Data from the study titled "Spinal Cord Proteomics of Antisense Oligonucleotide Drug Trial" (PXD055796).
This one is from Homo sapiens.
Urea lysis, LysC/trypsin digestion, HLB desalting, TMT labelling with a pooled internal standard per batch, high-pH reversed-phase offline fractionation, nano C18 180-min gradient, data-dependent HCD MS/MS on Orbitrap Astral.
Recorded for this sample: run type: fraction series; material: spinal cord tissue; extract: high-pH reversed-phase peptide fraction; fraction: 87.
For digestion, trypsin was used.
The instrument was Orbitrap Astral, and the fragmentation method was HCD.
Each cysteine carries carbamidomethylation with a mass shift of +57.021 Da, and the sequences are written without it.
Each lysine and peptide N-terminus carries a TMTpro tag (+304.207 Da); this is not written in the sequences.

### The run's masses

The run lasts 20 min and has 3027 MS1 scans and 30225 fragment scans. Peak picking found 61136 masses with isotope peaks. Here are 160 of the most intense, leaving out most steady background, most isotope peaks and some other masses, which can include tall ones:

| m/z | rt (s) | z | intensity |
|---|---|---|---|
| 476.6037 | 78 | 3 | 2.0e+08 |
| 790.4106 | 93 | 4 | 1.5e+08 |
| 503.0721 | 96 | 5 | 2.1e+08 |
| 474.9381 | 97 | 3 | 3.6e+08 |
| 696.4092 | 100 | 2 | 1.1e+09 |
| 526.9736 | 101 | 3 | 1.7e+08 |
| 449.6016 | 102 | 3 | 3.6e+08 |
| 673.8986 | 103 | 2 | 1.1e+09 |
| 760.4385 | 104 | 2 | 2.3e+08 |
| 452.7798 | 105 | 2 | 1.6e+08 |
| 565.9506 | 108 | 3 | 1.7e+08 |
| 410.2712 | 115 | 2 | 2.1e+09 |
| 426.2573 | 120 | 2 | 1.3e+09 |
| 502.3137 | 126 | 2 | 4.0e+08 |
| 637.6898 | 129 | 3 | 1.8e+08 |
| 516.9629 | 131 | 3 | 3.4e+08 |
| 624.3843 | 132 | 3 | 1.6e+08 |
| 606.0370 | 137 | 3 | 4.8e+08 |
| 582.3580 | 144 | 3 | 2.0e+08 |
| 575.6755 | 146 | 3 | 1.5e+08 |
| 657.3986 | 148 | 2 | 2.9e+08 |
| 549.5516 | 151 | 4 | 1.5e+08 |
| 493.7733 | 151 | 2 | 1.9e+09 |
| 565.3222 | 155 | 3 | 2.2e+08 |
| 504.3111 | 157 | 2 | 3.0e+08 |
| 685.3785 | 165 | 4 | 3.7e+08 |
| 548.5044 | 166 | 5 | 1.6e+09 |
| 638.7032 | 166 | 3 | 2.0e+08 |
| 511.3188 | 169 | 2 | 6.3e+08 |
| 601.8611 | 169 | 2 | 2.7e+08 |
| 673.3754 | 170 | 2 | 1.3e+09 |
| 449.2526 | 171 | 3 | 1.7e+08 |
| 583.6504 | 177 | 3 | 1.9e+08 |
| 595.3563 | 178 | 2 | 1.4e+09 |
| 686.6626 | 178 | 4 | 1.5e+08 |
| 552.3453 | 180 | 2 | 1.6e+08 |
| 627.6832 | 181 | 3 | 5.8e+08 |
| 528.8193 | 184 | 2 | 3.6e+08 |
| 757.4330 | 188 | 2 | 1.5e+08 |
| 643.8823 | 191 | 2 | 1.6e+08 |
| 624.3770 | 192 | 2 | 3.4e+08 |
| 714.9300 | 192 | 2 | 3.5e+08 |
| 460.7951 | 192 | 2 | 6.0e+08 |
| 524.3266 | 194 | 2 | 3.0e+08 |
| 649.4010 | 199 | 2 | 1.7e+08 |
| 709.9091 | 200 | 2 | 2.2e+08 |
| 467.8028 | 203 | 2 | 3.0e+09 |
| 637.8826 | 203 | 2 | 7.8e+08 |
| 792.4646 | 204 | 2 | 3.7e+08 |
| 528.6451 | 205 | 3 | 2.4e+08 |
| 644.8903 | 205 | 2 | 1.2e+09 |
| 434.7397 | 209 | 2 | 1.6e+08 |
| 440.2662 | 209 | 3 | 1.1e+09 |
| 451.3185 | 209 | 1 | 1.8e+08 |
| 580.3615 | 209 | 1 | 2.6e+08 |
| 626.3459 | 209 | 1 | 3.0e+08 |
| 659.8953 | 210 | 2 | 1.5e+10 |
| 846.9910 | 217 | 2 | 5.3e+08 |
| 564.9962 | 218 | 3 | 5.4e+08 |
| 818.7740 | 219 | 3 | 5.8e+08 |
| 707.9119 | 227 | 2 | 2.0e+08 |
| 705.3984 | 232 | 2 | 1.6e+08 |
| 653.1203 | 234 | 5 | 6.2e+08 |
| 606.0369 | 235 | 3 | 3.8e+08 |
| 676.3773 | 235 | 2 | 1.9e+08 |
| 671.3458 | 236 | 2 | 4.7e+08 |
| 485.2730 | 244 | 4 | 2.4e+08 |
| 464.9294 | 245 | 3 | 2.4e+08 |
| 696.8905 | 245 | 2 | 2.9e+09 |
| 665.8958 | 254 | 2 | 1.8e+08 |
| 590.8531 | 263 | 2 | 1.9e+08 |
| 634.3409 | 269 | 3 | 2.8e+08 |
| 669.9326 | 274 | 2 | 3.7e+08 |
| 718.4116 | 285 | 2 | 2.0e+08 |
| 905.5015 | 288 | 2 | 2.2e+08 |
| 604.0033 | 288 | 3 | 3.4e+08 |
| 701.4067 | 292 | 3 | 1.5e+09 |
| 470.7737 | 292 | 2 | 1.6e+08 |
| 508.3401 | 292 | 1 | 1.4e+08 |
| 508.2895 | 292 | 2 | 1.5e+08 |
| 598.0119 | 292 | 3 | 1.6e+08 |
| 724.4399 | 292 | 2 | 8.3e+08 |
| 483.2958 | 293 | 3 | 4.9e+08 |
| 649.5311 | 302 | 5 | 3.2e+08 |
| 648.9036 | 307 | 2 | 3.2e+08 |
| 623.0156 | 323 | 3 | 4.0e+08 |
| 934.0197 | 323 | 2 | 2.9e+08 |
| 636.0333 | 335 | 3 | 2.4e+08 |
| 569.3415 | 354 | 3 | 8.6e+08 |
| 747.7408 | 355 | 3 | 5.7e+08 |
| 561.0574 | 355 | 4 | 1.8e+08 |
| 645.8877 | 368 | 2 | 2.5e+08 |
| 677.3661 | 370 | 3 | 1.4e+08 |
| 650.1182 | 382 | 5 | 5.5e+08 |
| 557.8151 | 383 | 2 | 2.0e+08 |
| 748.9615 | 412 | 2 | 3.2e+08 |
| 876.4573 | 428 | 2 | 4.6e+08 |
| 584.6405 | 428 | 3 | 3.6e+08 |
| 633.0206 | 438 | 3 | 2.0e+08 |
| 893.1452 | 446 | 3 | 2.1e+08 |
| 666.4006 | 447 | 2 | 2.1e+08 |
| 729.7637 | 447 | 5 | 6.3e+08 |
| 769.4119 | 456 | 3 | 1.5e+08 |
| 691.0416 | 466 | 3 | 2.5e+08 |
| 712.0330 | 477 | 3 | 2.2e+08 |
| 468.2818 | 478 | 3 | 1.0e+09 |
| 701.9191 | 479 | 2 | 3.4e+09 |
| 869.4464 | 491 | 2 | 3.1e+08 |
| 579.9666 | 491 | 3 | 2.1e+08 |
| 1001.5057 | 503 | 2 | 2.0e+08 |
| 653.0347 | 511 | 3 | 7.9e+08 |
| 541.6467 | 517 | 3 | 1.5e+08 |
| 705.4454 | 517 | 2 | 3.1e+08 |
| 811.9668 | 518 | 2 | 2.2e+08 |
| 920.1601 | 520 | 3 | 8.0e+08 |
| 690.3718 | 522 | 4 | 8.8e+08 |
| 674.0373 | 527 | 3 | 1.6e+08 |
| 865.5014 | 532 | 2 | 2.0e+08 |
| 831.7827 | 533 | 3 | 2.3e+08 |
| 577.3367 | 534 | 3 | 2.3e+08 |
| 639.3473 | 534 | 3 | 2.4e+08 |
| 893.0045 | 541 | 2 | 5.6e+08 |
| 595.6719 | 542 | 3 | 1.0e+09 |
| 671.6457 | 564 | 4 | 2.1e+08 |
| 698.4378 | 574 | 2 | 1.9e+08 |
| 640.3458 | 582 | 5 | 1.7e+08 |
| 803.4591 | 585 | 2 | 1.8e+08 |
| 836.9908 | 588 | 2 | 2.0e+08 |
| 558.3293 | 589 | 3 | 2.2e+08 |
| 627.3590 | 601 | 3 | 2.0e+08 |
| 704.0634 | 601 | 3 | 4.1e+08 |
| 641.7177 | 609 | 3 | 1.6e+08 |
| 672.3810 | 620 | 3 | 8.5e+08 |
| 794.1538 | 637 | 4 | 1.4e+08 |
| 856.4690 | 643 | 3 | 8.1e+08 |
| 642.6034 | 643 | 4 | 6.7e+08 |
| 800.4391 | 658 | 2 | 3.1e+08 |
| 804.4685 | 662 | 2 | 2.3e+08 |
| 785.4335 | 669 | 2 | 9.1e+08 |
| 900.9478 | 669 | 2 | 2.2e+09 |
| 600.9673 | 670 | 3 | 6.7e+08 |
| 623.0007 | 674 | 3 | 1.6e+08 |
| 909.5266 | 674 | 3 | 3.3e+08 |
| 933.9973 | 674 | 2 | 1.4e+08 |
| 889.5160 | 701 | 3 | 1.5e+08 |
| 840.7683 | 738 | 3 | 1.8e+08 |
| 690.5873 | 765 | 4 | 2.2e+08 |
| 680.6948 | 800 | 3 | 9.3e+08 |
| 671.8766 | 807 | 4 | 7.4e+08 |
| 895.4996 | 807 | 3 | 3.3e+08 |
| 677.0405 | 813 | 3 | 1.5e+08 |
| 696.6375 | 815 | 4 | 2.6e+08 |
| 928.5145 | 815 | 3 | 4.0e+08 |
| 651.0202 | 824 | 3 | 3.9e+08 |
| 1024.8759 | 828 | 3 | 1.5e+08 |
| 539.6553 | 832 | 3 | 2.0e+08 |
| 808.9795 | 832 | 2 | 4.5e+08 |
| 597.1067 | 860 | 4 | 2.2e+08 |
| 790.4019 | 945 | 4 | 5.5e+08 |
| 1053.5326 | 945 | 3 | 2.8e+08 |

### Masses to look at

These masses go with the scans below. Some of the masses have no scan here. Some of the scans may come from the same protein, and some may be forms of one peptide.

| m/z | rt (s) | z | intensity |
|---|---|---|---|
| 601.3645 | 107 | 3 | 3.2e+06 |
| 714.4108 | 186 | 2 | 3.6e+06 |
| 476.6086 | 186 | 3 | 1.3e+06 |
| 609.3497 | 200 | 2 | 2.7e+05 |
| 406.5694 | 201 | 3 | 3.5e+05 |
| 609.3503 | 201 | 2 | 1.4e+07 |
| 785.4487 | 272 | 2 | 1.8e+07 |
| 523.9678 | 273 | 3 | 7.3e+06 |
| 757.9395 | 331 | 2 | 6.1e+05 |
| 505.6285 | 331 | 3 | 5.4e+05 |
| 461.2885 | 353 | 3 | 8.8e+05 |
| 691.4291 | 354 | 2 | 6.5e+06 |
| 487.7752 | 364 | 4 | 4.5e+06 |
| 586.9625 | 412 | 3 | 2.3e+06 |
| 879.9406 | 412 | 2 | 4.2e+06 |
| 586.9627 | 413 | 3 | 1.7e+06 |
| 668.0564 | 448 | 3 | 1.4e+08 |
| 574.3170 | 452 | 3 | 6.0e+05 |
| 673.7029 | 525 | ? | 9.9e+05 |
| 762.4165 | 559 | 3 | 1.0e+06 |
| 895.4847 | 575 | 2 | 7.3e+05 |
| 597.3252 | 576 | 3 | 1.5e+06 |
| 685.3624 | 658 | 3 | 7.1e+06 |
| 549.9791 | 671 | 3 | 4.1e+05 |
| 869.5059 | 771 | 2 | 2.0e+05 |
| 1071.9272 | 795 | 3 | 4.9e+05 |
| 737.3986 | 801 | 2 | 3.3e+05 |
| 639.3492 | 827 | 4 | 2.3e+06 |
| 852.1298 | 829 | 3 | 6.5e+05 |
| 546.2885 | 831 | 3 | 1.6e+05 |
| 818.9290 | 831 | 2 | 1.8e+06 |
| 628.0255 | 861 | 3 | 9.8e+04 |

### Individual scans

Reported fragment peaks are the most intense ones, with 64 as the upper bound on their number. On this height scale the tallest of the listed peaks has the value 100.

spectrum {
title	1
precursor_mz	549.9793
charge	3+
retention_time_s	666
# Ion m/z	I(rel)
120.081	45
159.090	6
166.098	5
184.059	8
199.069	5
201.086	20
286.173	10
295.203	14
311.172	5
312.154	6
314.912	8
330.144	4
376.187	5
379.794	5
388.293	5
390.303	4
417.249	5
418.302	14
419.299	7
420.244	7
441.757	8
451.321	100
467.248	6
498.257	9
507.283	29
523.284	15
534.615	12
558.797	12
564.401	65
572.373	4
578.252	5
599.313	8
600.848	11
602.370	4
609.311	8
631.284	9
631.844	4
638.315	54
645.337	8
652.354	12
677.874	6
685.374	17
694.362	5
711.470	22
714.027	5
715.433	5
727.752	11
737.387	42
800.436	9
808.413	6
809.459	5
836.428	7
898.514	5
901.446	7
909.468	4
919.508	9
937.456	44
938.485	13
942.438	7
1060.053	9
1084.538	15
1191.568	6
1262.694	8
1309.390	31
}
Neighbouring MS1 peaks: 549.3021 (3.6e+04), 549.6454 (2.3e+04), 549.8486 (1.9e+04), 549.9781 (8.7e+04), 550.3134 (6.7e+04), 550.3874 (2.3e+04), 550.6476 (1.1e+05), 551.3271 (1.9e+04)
Explained peaks:
| m/z | ion |
|---|---|
| 120.081 | imm. F |
| 201.086 | int(AE) |
| 420.244 | b1 |
| 451.321 | y1 |
| 507.283 | b2 |
| 564.401 | y2 |
| 638.315 | b3 |
| 711.470 | y3 |
| 737.387 | b4 |
| 808.413 | b5 |
| 909.468 | a6 |
| 937.456 | b6 |
| 1084.538 | b7 |
Assignment: DSMVAEFLK
Est. probability: 99%

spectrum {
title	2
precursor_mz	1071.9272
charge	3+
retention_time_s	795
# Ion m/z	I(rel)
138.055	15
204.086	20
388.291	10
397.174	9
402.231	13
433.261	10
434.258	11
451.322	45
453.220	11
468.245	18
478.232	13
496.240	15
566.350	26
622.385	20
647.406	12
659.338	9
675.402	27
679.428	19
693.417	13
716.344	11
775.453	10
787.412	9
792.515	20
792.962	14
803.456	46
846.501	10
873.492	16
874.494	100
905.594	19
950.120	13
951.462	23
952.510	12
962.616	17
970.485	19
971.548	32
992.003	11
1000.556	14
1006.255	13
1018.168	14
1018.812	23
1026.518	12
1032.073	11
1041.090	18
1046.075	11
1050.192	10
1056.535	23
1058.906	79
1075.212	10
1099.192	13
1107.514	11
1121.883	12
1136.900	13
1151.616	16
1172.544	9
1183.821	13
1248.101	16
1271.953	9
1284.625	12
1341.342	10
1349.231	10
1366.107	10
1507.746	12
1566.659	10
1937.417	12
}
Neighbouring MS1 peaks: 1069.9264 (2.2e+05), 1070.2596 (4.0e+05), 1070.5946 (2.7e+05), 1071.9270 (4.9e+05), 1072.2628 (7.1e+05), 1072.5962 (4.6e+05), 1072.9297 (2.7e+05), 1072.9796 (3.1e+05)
Explained peaks:
| m/z | ion |
|---|---|
| 397.174 | int(PPDS) |
| 434.258 | b1 |
| 451.322 | y1 |
| 496.240 | int(PPDSV) |
| 566.350 | y2 |
| 647.406 | a3 |
| 675.402 | b3 |
| 679.428 | y3 |
| 792.515 | y4 |
| 803.456 | b4 |
| 846.501 | a5 |
| 874.494 | b5 |
| 905.594 | y5 |
| 962.616 | y6 |
| 971.548 | b6 |
Assignment: EQLQAPVPPDSVPSLQNM[Oxidation]GLLLDK
Est. probability: 90%

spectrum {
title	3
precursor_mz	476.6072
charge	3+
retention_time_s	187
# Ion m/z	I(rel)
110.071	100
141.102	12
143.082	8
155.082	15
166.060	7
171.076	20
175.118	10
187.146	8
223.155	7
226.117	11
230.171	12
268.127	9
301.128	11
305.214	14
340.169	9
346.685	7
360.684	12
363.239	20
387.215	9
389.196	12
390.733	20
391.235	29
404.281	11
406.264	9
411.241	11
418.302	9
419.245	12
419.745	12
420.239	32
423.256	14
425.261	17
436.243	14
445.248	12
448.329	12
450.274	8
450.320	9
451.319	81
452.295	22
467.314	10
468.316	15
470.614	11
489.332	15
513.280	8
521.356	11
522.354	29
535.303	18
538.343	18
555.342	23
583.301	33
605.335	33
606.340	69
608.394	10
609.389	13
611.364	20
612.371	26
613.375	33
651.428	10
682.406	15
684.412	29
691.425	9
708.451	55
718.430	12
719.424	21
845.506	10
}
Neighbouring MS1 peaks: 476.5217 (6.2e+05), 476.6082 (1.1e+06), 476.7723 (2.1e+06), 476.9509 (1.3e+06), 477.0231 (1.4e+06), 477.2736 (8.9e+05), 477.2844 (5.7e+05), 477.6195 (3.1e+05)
Explained peaks:
| m/z | ion |
|---|---|
| 110.071 | imm. H |
| 175.118 | y1 |
| 305.214 | cleaved tag |
| 360.684 | b3^2+ |
| 389.196 | b4^2+ |
| 420.239 | b1 |
| 423.256 | y7^2+ |
| 425.261 | y3 |
| 538.343 | y4 |
| 583.301 | b2 |
| 651.428 | y5 |
| 691.425 | y6-17 |
| 708.451 | y6 |
| 845.506 | y7 |
Assignment: DYHGLIHIR
Est. probability: 99%

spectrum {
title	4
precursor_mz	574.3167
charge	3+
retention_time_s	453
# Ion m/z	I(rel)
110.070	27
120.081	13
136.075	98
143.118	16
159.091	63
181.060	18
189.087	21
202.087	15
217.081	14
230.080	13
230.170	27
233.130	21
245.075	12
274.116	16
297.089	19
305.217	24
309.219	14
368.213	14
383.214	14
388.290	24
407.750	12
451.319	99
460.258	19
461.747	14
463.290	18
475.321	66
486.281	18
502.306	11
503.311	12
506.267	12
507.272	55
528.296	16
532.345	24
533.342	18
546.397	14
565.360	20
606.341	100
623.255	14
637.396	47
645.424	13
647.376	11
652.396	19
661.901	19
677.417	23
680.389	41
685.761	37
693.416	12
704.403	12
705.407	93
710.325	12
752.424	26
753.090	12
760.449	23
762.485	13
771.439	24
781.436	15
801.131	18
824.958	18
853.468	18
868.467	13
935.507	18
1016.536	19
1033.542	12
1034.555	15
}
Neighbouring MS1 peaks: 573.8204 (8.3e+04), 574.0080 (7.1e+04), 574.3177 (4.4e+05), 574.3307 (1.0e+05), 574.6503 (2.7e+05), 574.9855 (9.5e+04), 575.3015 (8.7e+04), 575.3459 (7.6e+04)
Explained peaks:
| m/z | ion |
|---|---|
| 136.075 | imm. Y |
| 159.091 | imm. W |
| 451.319 | y1 |
| 507.272 | b2 |
| 606.341 | b3 |
| 637.396 | y2 |
| 677.417 | a4 |
| 705.407 | b4 |
| 752.424 | y3 |
| 853.468 | y4 |
| 868.467 | b5 |
| 1016.536 | y5 |
Assignment: SDVVYTDWK
Est. probability: 99%

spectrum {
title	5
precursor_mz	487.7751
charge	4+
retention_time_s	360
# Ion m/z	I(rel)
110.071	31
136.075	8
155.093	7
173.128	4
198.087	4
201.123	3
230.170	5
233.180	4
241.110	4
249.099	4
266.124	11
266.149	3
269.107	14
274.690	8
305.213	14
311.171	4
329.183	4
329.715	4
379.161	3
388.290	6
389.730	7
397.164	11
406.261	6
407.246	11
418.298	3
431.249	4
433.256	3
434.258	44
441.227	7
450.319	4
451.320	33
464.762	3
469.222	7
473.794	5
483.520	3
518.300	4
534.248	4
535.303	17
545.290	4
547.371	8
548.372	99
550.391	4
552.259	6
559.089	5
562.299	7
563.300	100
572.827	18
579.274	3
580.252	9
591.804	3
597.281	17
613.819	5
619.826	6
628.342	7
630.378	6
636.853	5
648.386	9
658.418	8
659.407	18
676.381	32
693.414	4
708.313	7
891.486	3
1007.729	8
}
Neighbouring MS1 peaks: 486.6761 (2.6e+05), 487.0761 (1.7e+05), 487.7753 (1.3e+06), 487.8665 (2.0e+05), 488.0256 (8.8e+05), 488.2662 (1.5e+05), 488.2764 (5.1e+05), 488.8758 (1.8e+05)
Explained peaks:
| m/z | ion |
|---|---|
| 110.071 | imm. H |
| 173.128 | int(SL-28) |
| 201.123 | int(SL) |
| 241.110 | int(MH-28) |
| 266.124 | int(HQ) |
| 269.107 | int(MH) |
| 274.690 | y2^2+ |
| 305.213 | cleaved tag |
| 311.171 | int(LQS-18) |
| 329.183 | int(LQS) |
| 397.164 | int(MHQ) |
| 406.261 | a1 |
| 407.246 | y4^2+ |
| 434.258 | b1 |
| 451.320 | y1 |
| 469.222 | int(SLMH) |
| 483.520 | prec-17^4+ |
| 535.303 | a2 |
| 545.290 | b2-18 |
| 548.372 | y2 |
| 563.300 | b2 |
| 572.827 | y7^2+ |
| 628.342 | y8-17^2+ |
| 636.853 | y8^2+ |
| 648.386 | a3 |
| 658.418 | y3-18 |
| 659.407 | y3-17 |
| 676.381 | b3 |
| 891.486 | b5 |
Assignment: EELQSLMHQPK
Est. probability: 99%

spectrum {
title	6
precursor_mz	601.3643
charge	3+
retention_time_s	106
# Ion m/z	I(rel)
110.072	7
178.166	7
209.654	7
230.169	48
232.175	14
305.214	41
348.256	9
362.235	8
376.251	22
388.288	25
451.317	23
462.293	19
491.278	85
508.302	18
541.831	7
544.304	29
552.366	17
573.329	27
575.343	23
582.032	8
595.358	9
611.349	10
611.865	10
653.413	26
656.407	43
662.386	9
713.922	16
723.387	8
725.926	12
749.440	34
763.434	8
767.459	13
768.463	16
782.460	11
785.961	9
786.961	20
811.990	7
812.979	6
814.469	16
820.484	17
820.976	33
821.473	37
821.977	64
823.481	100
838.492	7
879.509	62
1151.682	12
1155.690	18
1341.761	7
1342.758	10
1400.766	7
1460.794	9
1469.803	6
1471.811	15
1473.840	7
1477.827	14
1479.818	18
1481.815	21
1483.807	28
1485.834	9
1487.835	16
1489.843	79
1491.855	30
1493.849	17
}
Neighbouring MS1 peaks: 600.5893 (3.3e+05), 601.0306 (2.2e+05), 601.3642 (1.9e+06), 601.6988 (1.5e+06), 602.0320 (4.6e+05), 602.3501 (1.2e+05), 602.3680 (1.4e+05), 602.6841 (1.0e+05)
Explained peaks:
| m/z | ion |
|---|---|
| 305.214 | cleaved tag |
| 348.256 | a1 |
| 376.251 | b1 |
| 451.317 | y1 |
| 462.293 | b3^2+ |
| 491.278 | b2 |
| 552.366 | y2 |
| 575.343 | b5^2+ |
| 595.358 | prec-18^3+ |
| 653.413 | y3 |
| 656.407 | y6^2+ |
| 713.922 | y7^2+ |
| 782.460 | y4 |
| 879.509 | y5 |
Assignment: ADKPETTK
Est. probability: 99%

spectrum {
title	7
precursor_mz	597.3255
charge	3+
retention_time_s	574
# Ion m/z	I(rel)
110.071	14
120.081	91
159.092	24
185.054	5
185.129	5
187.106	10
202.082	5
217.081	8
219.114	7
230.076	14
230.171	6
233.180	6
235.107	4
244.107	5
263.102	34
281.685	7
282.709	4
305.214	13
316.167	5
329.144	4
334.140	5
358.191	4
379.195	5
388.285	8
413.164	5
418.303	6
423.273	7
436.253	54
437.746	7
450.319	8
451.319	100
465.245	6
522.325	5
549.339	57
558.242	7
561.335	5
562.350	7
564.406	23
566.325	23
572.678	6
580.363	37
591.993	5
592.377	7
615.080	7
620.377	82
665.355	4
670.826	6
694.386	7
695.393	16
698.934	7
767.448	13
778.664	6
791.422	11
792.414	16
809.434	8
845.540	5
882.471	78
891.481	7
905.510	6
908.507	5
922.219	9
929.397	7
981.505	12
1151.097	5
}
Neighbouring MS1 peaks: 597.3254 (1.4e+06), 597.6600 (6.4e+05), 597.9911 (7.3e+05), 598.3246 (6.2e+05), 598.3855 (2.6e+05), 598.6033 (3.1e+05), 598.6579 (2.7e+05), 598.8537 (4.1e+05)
Explained peaks:
| m/z | ion |
|---|---|
| 120.081 | imm. F |
| 185.129 | int(LA) |
| 202.082 | int(ND-28) |
| 219.114 | int(AF) |
| 230.076 | int(ND) |
| 235.107 | int(FD-28) |
| 263.102 | int(FD) |
| 281.685 | y2-18^2+ |
| 305.214 | cleaved tag |
| 329.144 | int(DVN) |
| 334.140 | int(AFD) |
| 436.253 | b1 |
| 451.319 | y1 |
| 549.339 | b2 |
| 562.350 | y2-18 |
| 580.363 | y2 |
| 592.377 | a3 |
| 620.377 | b3 |
| 695.393 | y3 |
| 767.448 | b4 |
| 791.422 | y4-18 |
| 792.414 | y4-17 |
| 809.434 | y4 |
| 882.471 | b5 |
| 891.481 | y5-17 |
| 908.507 | y5 |
Assignment: MLAFDVNDEK
Est. probability: 99%

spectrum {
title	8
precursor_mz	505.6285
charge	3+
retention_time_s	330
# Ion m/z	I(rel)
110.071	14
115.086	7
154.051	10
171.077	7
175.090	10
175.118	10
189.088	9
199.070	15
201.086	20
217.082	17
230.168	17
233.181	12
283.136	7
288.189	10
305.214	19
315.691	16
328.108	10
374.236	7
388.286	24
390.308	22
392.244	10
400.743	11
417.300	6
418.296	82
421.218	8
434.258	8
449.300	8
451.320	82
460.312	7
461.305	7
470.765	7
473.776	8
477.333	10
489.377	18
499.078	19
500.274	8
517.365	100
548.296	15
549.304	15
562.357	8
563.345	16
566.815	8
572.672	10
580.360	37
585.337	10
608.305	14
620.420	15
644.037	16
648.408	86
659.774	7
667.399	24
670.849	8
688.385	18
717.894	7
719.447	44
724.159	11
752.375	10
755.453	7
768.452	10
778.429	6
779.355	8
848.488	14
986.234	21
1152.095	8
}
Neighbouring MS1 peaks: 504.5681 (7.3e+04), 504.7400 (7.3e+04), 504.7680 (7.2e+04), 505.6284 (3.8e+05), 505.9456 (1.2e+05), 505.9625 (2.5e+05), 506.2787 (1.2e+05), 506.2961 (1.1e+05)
Explained peaks:
| m/z | ion |
|---|---|
| 189.088 | int(ES-28) |
| 199.070 | int(ES-18) |
| 201.086 | int(AE) |
| 217.082 | int(ES) |
| 305.214 | cleaved tag |
| 390.308 | a1 |
| 418.296 | b1 |
| 451.320 | y1 |
| 489.377 | a2 |
| 517.365 | b2 |
| 549.304 | y7^2+ |
| 562.357 | y2-18 |
| 563.345 | y2-17 |
| 580.360 | y2 |
| 620.420 | a3 |
| 648.408 | b3 |
| 667.399 | y3 |
| 719.447 | b4 |
| 778.429 | y4-18 |
| 848.488 | b5 |
Assignment: LVMAESEK
Est. probability: 99%

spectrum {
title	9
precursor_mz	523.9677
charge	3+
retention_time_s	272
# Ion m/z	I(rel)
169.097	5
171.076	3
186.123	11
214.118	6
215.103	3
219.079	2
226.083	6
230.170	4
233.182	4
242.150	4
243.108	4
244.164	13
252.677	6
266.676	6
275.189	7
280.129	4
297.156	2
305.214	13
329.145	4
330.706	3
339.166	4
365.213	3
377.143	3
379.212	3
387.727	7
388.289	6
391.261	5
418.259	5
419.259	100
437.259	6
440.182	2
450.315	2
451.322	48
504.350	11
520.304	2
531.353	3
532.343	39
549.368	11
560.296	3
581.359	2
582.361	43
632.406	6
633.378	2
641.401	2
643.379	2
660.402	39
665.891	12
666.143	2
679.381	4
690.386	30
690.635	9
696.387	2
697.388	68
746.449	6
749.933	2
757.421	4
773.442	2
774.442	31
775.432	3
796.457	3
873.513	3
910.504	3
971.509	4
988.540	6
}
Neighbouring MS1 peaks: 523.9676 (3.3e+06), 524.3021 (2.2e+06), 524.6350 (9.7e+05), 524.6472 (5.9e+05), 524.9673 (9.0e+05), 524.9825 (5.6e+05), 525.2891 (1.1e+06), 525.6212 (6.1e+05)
Explained peaks:
| m/z | ion |
|---|---|
| 186.123 | int(NV-28) |
| 214.118 | int(NV) |
| 215.103 | int(VD) |
| 242.150 | int(LQ) |
| 243.108 | int(QN) |
| 305.214 | cleaved tag |
| 329.145 | int(NVD) |
| 391.261 | a1 |
| 419.259 | b1 |
| 451.322 | y1 |
| 504.350 | a2 |
| 532.343 | b2 |
| 582.361 | y2 |
| 632.406 | a3 |
| 643.379 | b3-17 |
| 660.402 | b3 |
| 679.381 | y3-18 |
| 697.388 | y3 |
| 746.449 | a4 |
| 757.421 | b4-17 |
| 774.442 | b4 |
| 796.457 | y4 |
| 873.513 | b5 |
| 910.504 | y5 |
| 971.509 | b6-17 |
| 988.540 | b6 |
Assignment: NLQNVDMK
Est. probability: 99%

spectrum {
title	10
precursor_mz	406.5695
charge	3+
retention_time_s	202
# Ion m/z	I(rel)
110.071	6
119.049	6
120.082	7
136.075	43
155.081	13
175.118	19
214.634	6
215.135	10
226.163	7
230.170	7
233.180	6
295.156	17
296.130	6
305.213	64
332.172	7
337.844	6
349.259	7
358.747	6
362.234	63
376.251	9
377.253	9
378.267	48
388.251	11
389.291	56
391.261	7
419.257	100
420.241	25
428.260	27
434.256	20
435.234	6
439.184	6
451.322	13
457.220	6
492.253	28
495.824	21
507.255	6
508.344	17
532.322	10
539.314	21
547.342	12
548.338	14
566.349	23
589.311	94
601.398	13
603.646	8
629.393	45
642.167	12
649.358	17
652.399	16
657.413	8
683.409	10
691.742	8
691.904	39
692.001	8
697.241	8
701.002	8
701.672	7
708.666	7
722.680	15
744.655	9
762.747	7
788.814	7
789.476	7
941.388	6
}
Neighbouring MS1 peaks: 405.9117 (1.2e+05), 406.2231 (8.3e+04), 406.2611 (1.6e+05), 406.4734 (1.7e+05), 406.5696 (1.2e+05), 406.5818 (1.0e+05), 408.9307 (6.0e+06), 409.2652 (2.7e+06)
Explained peaks:
| m/z | ion |
|---|---|
| 136.075 | imm. Y |
| 175.118 | y1 |
| 295.156 | y5^2+ |
| 305.213 | cleaved tag |
| 362.234 | b1 |
| 391.261 | a2 |
| 419.257 | b2 |
| 435.234 | y3 |
| 492.253 | y4 |
| 589.311 | y5 |
| 601.398 | a4 |
| 629.393 | b4 |
Assignment: GGPLPGPYR
Est. probability: 99%

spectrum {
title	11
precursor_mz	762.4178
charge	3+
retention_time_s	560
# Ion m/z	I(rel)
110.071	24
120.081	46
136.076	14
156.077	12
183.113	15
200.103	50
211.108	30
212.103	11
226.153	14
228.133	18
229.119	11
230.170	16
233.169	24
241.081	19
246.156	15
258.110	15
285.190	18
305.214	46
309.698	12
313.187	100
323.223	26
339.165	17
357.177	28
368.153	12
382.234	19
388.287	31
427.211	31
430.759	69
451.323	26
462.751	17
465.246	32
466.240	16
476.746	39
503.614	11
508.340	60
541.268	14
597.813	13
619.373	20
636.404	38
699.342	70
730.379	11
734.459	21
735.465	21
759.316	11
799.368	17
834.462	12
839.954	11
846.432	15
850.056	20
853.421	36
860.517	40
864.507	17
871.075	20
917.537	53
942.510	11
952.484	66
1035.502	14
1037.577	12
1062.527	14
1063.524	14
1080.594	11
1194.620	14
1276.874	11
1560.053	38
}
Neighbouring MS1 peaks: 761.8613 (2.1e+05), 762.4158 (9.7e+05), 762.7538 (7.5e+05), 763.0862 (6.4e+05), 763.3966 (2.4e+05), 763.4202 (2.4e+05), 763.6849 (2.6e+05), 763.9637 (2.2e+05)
Explained peaks:
| m/z | ion |
|---|---|
| 120.081 | imm. F |
| 246.156 | y2-17^2+ |
| 305.214 | cleaved tag |
| 339.165 | int(EVQ-18) |
| 357.177 | int(EVQ) |
| 451.323 | y1 |
| 465.246 | b1 |
| 508.340 | y2 |
| 619.373 | y3-17 |
| 636.404 | y3 |
| 699.342 | b3 |
| 735.465 | y4 |
| 853.421 | b5 |
| 864.507 | y5 |
| 952.484 | b6 |
| 1194.620 | b8 |
Assignment: CFSPGVIEVQEVQGK
Est. probability: 99%

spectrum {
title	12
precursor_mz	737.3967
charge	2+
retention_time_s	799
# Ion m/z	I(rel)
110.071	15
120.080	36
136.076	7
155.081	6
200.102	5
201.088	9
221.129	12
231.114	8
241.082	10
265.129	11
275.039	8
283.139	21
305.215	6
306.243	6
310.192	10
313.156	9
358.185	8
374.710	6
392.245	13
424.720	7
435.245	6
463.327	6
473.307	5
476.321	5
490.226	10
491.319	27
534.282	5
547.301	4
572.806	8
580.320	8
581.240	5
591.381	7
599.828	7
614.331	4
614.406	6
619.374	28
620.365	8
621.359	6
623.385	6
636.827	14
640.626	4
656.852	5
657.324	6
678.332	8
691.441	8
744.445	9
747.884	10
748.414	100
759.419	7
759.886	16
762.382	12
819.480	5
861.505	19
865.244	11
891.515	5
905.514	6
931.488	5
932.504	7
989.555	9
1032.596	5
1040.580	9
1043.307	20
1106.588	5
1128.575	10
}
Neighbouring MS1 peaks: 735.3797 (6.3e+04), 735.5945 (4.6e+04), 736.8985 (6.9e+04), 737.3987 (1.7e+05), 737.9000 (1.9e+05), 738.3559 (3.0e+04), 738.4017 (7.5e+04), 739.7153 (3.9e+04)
Explained peaks:
| m/z | ion |
|---|---|
| 120.080 | imm. F |
| 305.215 | cleaved tag |
| 313.156 | y2 |
| 392.245 | b1 |
| 463.327 | a2 |
| 473.307 | b2-18 |
| 491.319 | b2 |
| 591.381 | a3 |
| 619.374 | b3 |
| 748.414 | b4 |
| 861.505 | b5 |
| 989.555 | b6 |
Assignment: SVQEIQATFF
Est. probability: 99%

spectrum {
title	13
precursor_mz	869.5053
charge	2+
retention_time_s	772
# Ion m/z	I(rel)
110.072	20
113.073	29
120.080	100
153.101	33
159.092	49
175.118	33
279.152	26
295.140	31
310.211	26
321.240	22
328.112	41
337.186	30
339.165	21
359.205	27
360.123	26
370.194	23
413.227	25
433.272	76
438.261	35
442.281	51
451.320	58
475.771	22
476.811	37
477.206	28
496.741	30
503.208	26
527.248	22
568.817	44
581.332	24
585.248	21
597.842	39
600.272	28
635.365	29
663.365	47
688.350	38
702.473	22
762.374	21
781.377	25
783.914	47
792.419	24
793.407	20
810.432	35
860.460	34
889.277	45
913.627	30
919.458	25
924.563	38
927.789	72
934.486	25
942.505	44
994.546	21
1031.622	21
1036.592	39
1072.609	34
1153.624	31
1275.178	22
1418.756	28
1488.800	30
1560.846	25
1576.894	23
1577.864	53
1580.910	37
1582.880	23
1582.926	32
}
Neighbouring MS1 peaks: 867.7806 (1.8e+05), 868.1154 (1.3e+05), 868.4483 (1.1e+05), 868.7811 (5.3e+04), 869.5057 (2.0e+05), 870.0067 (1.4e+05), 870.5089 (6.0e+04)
Explained peaks:
| m/z | ion |
|---|---|
| 120.080 | imm. F |
| 175.118 | y1 |
| 433.272 | b1 |
| 635.365 | a3 |
| 663.365 | b3 |
| 792.419 | b4-18 |
| 793.407 | b4-17 |
| 810.432 | b4 |
| 1036.592 | b6 |
Assignment: QTEFIITAEILR
Est. probability: 90%

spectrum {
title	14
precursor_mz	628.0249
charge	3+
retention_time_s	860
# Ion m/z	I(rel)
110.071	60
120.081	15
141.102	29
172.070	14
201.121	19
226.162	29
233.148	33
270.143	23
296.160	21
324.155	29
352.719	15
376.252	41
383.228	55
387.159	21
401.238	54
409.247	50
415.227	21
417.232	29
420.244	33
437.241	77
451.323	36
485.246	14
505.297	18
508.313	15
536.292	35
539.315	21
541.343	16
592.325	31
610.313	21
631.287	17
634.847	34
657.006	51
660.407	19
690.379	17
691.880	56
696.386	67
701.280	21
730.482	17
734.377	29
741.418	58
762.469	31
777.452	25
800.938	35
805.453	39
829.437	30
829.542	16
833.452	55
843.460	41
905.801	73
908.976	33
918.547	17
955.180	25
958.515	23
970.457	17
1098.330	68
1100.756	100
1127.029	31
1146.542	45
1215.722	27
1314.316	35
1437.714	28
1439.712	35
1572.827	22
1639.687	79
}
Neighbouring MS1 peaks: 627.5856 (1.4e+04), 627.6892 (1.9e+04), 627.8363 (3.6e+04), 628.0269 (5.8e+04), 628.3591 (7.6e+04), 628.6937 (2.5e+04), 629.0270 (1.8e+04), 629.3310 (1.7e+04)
Explained peaks:
| m/z | ion |
|---|---|
| 110.071 | imm. H |
| 233.148 | y2 |
| 270.143 | int(PAT) |
| 324.155 | int(PPE) |
| 383.228 | y4-18 |
| 401.238 | y4 |
| 417.232 | b4^2+ |
| 420.244 | b1 |
| 437.241 | int(LPPE) |
| 691.880 | b9^2+ |
| 696.386 | b3 |
| 741.418 | b10^2+ |
| 805.453 | a4 |
| 833.452 | b4 |
| 918.547 | y9-18 |
Assignment: DYLHLPPEIVPATL
Est. probability: 70%

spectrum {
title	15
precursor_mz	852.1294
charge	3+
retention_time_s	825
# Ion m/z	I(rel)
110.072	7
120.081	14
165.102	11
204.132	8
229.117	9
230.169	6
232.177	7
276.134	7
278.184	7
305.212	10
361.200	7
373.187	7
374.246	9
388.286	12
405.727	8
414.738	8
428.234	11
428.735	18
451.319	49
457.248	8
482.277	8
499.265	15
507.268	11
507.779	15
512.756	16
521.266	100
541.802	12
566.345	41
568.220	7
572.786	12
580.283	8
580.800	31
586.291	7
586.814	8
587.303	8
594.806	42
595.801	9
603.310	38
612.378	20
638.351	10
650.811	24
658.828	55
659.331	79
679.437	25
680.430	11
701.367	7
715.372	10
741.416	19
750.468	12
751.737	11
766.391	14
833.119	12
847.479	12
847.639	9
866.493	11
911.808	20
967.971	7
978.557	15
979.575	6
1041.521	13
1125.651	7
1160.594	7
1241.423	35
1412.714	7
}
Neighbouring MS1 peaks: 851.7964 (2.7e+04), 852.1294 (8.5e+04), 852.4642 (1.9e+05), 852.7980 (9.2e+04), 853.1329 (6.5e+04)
Explained peaks:
| m/z | ion |
|---|---|
| 110.072 | imm. H |
| 120.081 | imm. F |
| 229.117 | int(LD) |
| 276.134 | int(FQ) |
| 305.212 | cleaved tag |
| 374.246 | int(IFL) |
| 428.234 | b5^2+ |
| 451.319 | y1 |
| 512.756 | b7-17^2+ |
| 521.266 | b7^2+ |
| 566.345 | y2 |
| 586.291 | b8-17^2+ |
| 594.806 | b8^2+ |
| 612.378 | b3 |
| 658.828 | b9^2+ |
| 659.331 | b9^2+ isotope |
| 679.437 | y3 |
| 715.372 | b10^2+ |
| 741.416 | b4 |
| 750.468 | y4 |
| 847.479 | y5-18 |
| 1041.521 | b7 |
| 1125.651 | y7 |
| 1412.714 | b10-17 |
Assignment: IGHENGEFQIFLDALDK
Est. probability: 99%

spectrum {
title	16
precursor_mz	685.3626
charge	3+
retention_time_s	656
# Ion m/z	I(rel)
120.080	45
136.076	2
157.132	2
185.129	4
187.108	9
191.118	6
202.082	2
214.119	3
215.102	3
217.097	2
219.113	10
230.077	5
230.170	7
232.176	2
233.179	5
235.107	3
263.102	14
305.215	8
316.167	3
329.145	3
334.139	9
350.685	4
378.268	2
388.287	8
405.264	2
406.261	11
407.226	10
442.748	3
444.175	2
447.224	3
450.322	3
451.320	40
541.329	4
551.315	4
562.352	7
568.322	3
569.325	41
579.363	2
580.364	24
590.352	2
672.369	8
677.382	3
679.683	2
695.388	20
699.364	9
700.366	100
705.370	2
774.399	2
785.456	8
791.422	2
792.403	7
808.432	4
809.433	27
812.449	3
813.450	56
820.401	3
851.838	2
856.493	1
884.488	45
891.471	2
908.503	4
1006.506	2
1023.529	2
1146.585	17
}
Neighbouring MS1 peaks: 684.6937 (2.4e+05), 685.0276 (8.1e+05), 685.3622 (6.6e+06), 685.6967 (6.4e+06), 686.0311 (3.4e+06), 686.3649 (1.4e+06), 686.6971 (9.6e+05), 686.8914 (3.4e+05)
Compared with scan 7, this peptide measures about 264.11 Da heavier. Recurring here: scan 7's y1, y2, y3, y4 and y5. Shifted by that mass: that scan's b1 to 700.366 (b3 here), b2 to 813.450 (b4 here), b3 to 884.488 (b5 here), b5 to 1146.585 (b7 here).
Explained peaks:
| m/z | ion |
|---|---|
| 120.080 | imm. F |
| 136.076 | imm. Y |
| 157.132 | int(LA-28) |
| 185.129 | int(LA) |
| 187.108 | int(DV-28) |
| 191.118 | int(AF-28) |
| 202.082 | int(ND-28) |
| 214.119 | int(VN) |
| 215.102 | int(DV) |
| 219.113 | int(AF) |
| 230.077 | int(ND) |
| 235.107 | int(FD-28) |
| 263.102 | int(FD) |
| 305.215 | cleaved tag |
| 316.167 | int(MLA) |
| 329.145 | int(DVN) |
| 334.139 | int(AFD) |
| 378.268 | a1 |
| 406.261 | b1 |
| 444.175 | int(DVND) |
| 447.224 | int(LAFD) |
| 451.320 | y1 |
| 541.329 | a2 |
| 551.315 | b2-18 |
| 562.352 | y2-18 |
| 569.325 | b2 |
| 580.364 | y2 |
| 672.369 | a3 |
| 677.382 | y3-18 |
| 679.683 | prec-17^3+ |
| 695.388 | y3 |
| 700.366 | b3 |
| 785.456 | a4 |
| 791.422 | y4-18 |
| 792.403 | y4-17 |
| 809.433 | y4 |
| 813.450 | b4 |
| 856.493 | a5 |
| 884.488 | b5 |
| 891.471 | y5-17 |
| 908.503 | y5 |
| 1006.506 | y6-17 |
| 1023.529 | y6 |
| 1146.585 | b7 |
Assignment: TYMLAFDVNDEK
Est. probability: 99%

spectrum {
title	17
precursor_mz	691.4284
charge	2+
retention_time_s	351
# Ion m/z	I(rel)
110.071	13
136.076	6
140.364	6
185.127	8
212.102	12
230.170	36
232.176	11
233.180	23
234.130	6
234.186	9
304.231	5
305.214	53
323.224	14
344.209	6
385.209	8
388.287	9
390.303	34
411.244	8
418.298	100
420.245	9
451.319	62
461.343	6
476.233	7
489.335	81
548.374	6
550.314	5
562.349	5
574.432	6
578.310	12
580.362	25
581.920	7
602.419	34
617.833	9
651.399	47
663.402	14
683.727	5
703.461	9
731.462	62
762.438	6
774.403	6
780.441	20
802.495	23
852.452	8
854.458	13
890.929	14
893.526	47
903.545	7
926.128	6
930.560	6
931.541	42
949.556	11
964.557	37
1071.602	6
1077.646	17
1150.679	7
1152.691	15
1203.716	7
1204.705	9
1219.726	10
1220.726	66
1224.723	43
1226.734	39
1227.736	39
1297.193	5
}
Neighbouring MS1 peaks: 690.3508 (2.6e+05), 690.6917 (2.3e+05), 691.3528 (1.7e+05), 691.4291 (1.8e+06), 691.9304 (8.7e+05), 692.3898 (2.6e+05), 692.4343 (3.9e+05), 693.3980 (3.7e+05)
Explained peaks:
| m/z | ion |
|---|---|
| 185.127 | int(AL) |
| 305.214 | cleaved tag |
| 385.209 | int(ALEA) |
| 390.303 | a1 |
| 418.298 | b1 |
| 451.319 | y1 |
| 461.343 | a2 |
| 489.335 | b2 |
| 562.349 | y2-18 |
| 580.362 | y2 |
| 602.419 | b3 |
| 651.399 | y3 |
| 731.462 | b4 |
| 762.438 | y4-18 |
| 780.441 | y4 |
| 802.495 | b5 |
| 893.526 | y5 |
| 903.545 | a6 |
| 931.541 | b6 |
| 964.557 | y6 |
Assignment: LALEAEK
Est. probability: 95%

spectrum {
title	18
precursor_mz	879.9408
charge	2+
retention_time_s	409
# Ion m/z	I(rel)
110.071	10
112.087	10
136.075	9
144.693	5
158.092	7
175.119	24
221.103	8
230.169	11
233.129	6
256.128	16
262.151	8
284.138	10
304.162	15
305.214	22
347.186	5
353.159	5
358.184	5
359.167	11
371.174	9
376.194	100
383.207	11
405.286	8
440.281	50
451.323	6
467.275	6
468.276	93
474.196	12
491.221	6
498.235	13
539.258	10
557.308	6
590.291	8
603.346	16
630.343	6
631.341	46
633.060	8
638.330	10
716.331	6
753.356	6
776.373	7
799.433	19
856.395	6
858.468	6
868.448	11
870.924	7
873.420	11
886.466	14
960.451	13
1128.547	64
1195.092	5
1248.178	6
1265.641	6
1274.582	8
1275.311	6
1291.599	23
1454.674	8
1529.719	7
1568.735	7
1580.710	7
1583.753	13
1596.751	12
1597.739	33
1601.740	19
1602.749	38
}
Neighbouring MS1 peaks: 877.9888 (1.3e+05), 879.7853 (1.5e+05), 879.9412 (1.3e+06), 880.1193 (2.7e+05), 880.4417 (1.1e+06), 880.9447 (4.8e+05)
Explained peaks:
| m/z | ion |
|---|---|
| 112.087 | imm. R-17 |
| 136.075 | imm. Y |
| 158.092 | y1-17 |
| 175.119 | y1 |
| 256.128 | int(PAS) |
| 262.151 | y2 |
| 284.138 | int(PW) |
| 305.214 | cleaved tag |
| 353.159 | int(SPW-18) |
| 358.184 | y3-18 |
| 359.167 | y3-17 |
| 371.174 | int(SPW) |
| 376.194 | y3 |
| 383.207 | int(PWV) |
| 440.281 | a1 |
| 468.276 | b1 |
| 474.196 | y4-17 |
| 491.221 | y4 |
| 498.235 | int(PWVD) |
| 539.258 | int(PASPW) |
| 590.291 | y5 |
| 603.346 | a2 |
| 631.341 | b2 |
| 638.330 | int(PASPWV) |
| 776.373 | y6 |
| 799.433 | b4 |
| 856.395 | y7-17 |
| 858.468 | a5 |
| 868.448 | b5-18 |
| 870.924 | prec-18^2+ |
| 873.420 | y7 |
| 886.466 | b5 |
| 960.451 | y8 |
| 1128.547 | y10 |
| 1274.582 | y11-17 |
| 1291.599 | y11 |
Assignment: YYPASPWVDNSR
Est. probability: 99%

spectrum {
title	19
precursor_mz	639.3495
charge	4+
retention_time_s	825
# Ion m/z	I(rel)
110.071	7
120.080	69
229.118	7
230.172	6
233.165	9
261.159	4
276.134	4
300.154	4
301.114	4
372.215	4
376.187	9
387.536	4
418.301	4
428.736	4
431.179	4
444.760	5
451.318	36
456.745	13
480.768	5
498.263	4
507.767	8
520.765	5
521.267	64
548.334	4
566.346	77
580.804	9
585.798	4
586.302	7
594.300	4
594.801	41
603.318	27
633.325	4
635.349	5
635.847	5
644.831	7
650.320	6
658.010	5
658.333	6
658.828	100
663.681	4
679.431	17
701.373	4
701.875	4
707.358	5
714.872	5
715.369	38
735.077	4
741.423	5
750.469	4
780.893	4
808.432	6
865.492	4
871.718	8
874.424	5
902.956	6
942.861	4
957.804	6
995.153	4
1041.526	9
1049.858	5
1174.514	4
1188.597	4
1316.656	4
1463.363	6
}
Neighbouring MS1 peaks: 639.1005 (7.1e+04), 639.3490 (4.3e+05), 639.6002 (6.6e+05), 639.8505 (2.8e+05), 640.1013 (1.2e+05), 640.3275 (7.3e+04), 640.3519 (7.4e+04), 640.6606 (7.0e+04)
The same neutral mass as scan 15, in a different charge state and at about the same time. Recurring here: that scan's b7^2+, b8^2+, b9^2+, b10^2+, y1, y2, y3 and y4.
Explained peaks:
| m/z | ion |
|---|---|
| 110.071 | imm. H |
| 120.080 | imm. F |
| 229.118 | int(LD) |
| 233.165 | int(IF-28) |
| 261.159 | int(IF) |
| 276.134 | int(FQ) |
| 300.154 | int(LDA) |
| 301.114 | int(ENG) |
| 376.187 | int(FLD) |
| 418.301 | b1 |
| 451.318 | y1 |
| 456.745 | b6^2+ |
| 521.267 | b7^2+ |
| 548.334 | y2-18 |
| 566.346 | y2 |
| 585.798 | b8-18^2+ |
| 594.801 | b8^2+ |
| 650.320 | b9-17^2+ |
| 658.828 | b9^2+ |
| 679.431 | y3 |
| 715.369 | b10^2+ |
| 741.423 | b4 |
| 750.469 | y4 |
| 865.492 | y5 |
| 902.956 | b13^2+ |
| 1041.526 | b7 |
| 1188.597 | b8 |
| 1316.656 | b9 |
Assignment: IGHENGEFQIFLDALDK
Est. probability: 99%

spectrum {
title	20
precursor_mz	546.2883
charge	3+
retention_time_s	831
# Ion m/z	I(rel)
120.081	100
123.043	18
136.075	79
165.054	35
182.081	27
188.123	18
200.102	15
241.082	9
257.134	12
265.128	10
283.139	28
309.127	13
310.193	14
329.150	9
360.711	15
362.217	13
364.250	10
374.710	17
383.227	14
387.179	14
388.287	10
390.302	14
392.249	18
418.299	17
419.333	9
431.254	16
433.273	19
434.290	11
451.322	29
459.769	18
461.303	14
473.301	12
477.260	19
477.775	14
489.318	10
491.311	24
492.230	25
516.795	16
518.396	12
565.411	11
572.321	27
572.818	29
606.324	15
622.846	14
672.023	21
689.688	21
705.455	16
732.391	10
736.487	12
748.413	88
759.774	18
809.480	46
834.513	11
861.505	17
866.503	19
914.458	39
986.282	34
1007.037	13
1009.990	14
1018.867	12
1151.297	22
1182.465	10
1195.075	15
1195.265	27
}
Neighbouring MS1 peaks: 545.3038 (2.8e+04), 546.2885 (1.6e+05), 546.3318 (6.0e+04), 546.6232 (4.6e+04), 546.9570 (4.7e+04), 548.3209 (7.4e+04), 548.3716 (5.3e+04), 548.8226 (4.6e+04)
Against scan 12, the neutral mass is about 163.06 Da heavier. The peaks in common include scan 12's b1, b2, b4 and b5.
Explained peaks:
| m/z | ion |
|---|---|
| 120.081 | imm. F |
| 136.075 | imm. Y |
| 182.081 | y1 |
| 329.150 | y2 |
| 364.250 | a1 |
| 392.249 | b1 |
| 473.301 | b2-18 |
| 491.311 | b2 |
| 748.413 | b4 |
| 861.505 | b5 |
Assignment: SVQEIQATFFY
Est. probability: 99%

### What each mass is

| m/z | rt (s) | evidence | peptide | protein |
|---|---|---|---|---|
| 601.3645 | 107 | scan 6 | ADKPETTK | ORM1 (or a close relative) |
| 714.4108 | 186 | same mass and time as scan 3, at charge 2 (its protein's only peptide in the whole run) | DYHGLIHIR | ELP4 (rests on one peptide) |
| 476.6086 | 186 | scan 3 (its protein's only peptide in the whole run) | DYHGLIHIR | ELP4 (rests on one peptide) |
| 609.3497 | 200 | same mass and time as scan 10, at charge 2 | GGPLPGPYR | CA3 |
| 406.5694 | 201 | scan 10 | GGPLPGPYR | CA3 |
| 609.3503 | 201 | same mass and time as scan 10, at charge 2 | GGPLPGPYR | CA3 |
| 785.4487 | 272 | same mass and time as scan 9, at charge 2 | NLQNVDMK | CD44 |
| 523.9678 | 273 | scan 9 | NLQNVDMK | CD44 |
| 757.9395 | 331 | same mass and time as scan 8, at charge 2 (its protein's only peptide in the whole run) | LVMAESEK | NUMA1 (rests on one peptide) |
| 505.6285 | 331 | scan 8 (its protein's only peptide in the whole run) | LVMAESEK | NUMA1 (rests on one peptide) |
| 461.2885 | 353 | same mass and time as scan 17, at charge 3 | LALEAEK | CACNA2D1 |
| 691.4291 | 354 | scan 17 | LALEAEK | CACNA2D1 |
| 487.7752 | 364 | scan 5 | EELQSLMHQPK | PBXIP1 |
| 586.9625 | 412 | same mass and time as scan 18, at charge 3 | YYPASPWVDNSR | CACNA2D1 |
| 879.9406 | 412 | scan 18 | YYPASPWVDNSR | CACNA2D1 |
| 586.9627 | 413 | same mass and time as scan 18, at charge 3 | YYPASPWVDNSR | CACNA2D1 |
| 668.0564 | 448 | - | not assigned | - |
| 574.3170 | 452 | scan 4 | SDVVYTDWK | ORM1 |
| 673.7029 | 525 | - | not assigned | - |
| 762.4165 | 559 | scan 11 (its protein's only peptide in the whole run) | CFSPGVIEVQEVQGK | POLR1C (rests on one peptide) |
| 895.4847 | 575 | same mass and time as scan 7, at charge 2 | MLAFDVNDEK | ORM1 |
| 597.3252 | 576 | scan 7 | MLAFDVNDEK | ORM1 |
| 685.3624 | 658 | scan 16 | TYMLAFDVNDEK | ORM1 |
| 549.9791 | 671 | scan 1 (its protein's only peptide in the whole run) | DSMVAEFLK | CAP2 (rests on one peptide) |
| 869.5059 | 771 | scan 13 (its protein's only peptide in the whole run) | QTEFIITAEILR | TSC2 (rests on one peptide) |
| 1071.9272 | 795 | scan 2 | EQLQAPVPPDSVPSLQNM[Oxidation]GLLLDK | PBXIP1 |
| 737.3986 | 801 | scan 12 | SVQEIQATFF | ORM1 (or a close relative) |
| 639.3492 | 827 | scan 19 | IGHENGEFQIFLDALDK | CA3 |
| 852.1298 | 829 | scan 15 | IGHENGEFQIFLDALDK | CA3 |
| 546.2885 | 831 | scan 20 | SVQEIQATFFY | ORM1 (or a close relative) |
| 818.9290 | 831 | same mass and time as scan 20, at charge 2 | SVQEIQATFFY | ORM1 (or a close relative) |
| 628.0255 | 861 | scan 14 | DYLHLPPEIVPATL (uncertain) | RPS10P5 (or a close relative), if the peptide is right |

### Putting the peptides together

- Scans 2 and 5: 2 peptides of Pre-B-cell leukemia transcription factor-interacting protein 1 (PBXIP1, Q96AQ6). These scans cover residues 251-274 and 294-304 of its 731 residues.
- Scans 4, 6, 7, 12, 16 and 20: 6 peptides of Alpha-1-acid glycoprotein 1 (ORM1, P02763). These scans cover residues 58-68, 127-138, 146-153 and 171-179 of its 201 residues. 3 of the peptides could also come from a close relative.
- Scans 10, 15 and 19: 2 peptides of Carbonic anhydrase 3 (CA3, P07451). These scans cover residues 81-89 and 149-165 of its 260 residues.
- Scans 17 and 18: 2 peptides of Voltage-dependent calcium channel subunit alpha-2/delta-1 (CACNA2D1, P54289). These scans cover residues 100-106 and 217-228 of its 1103 residues.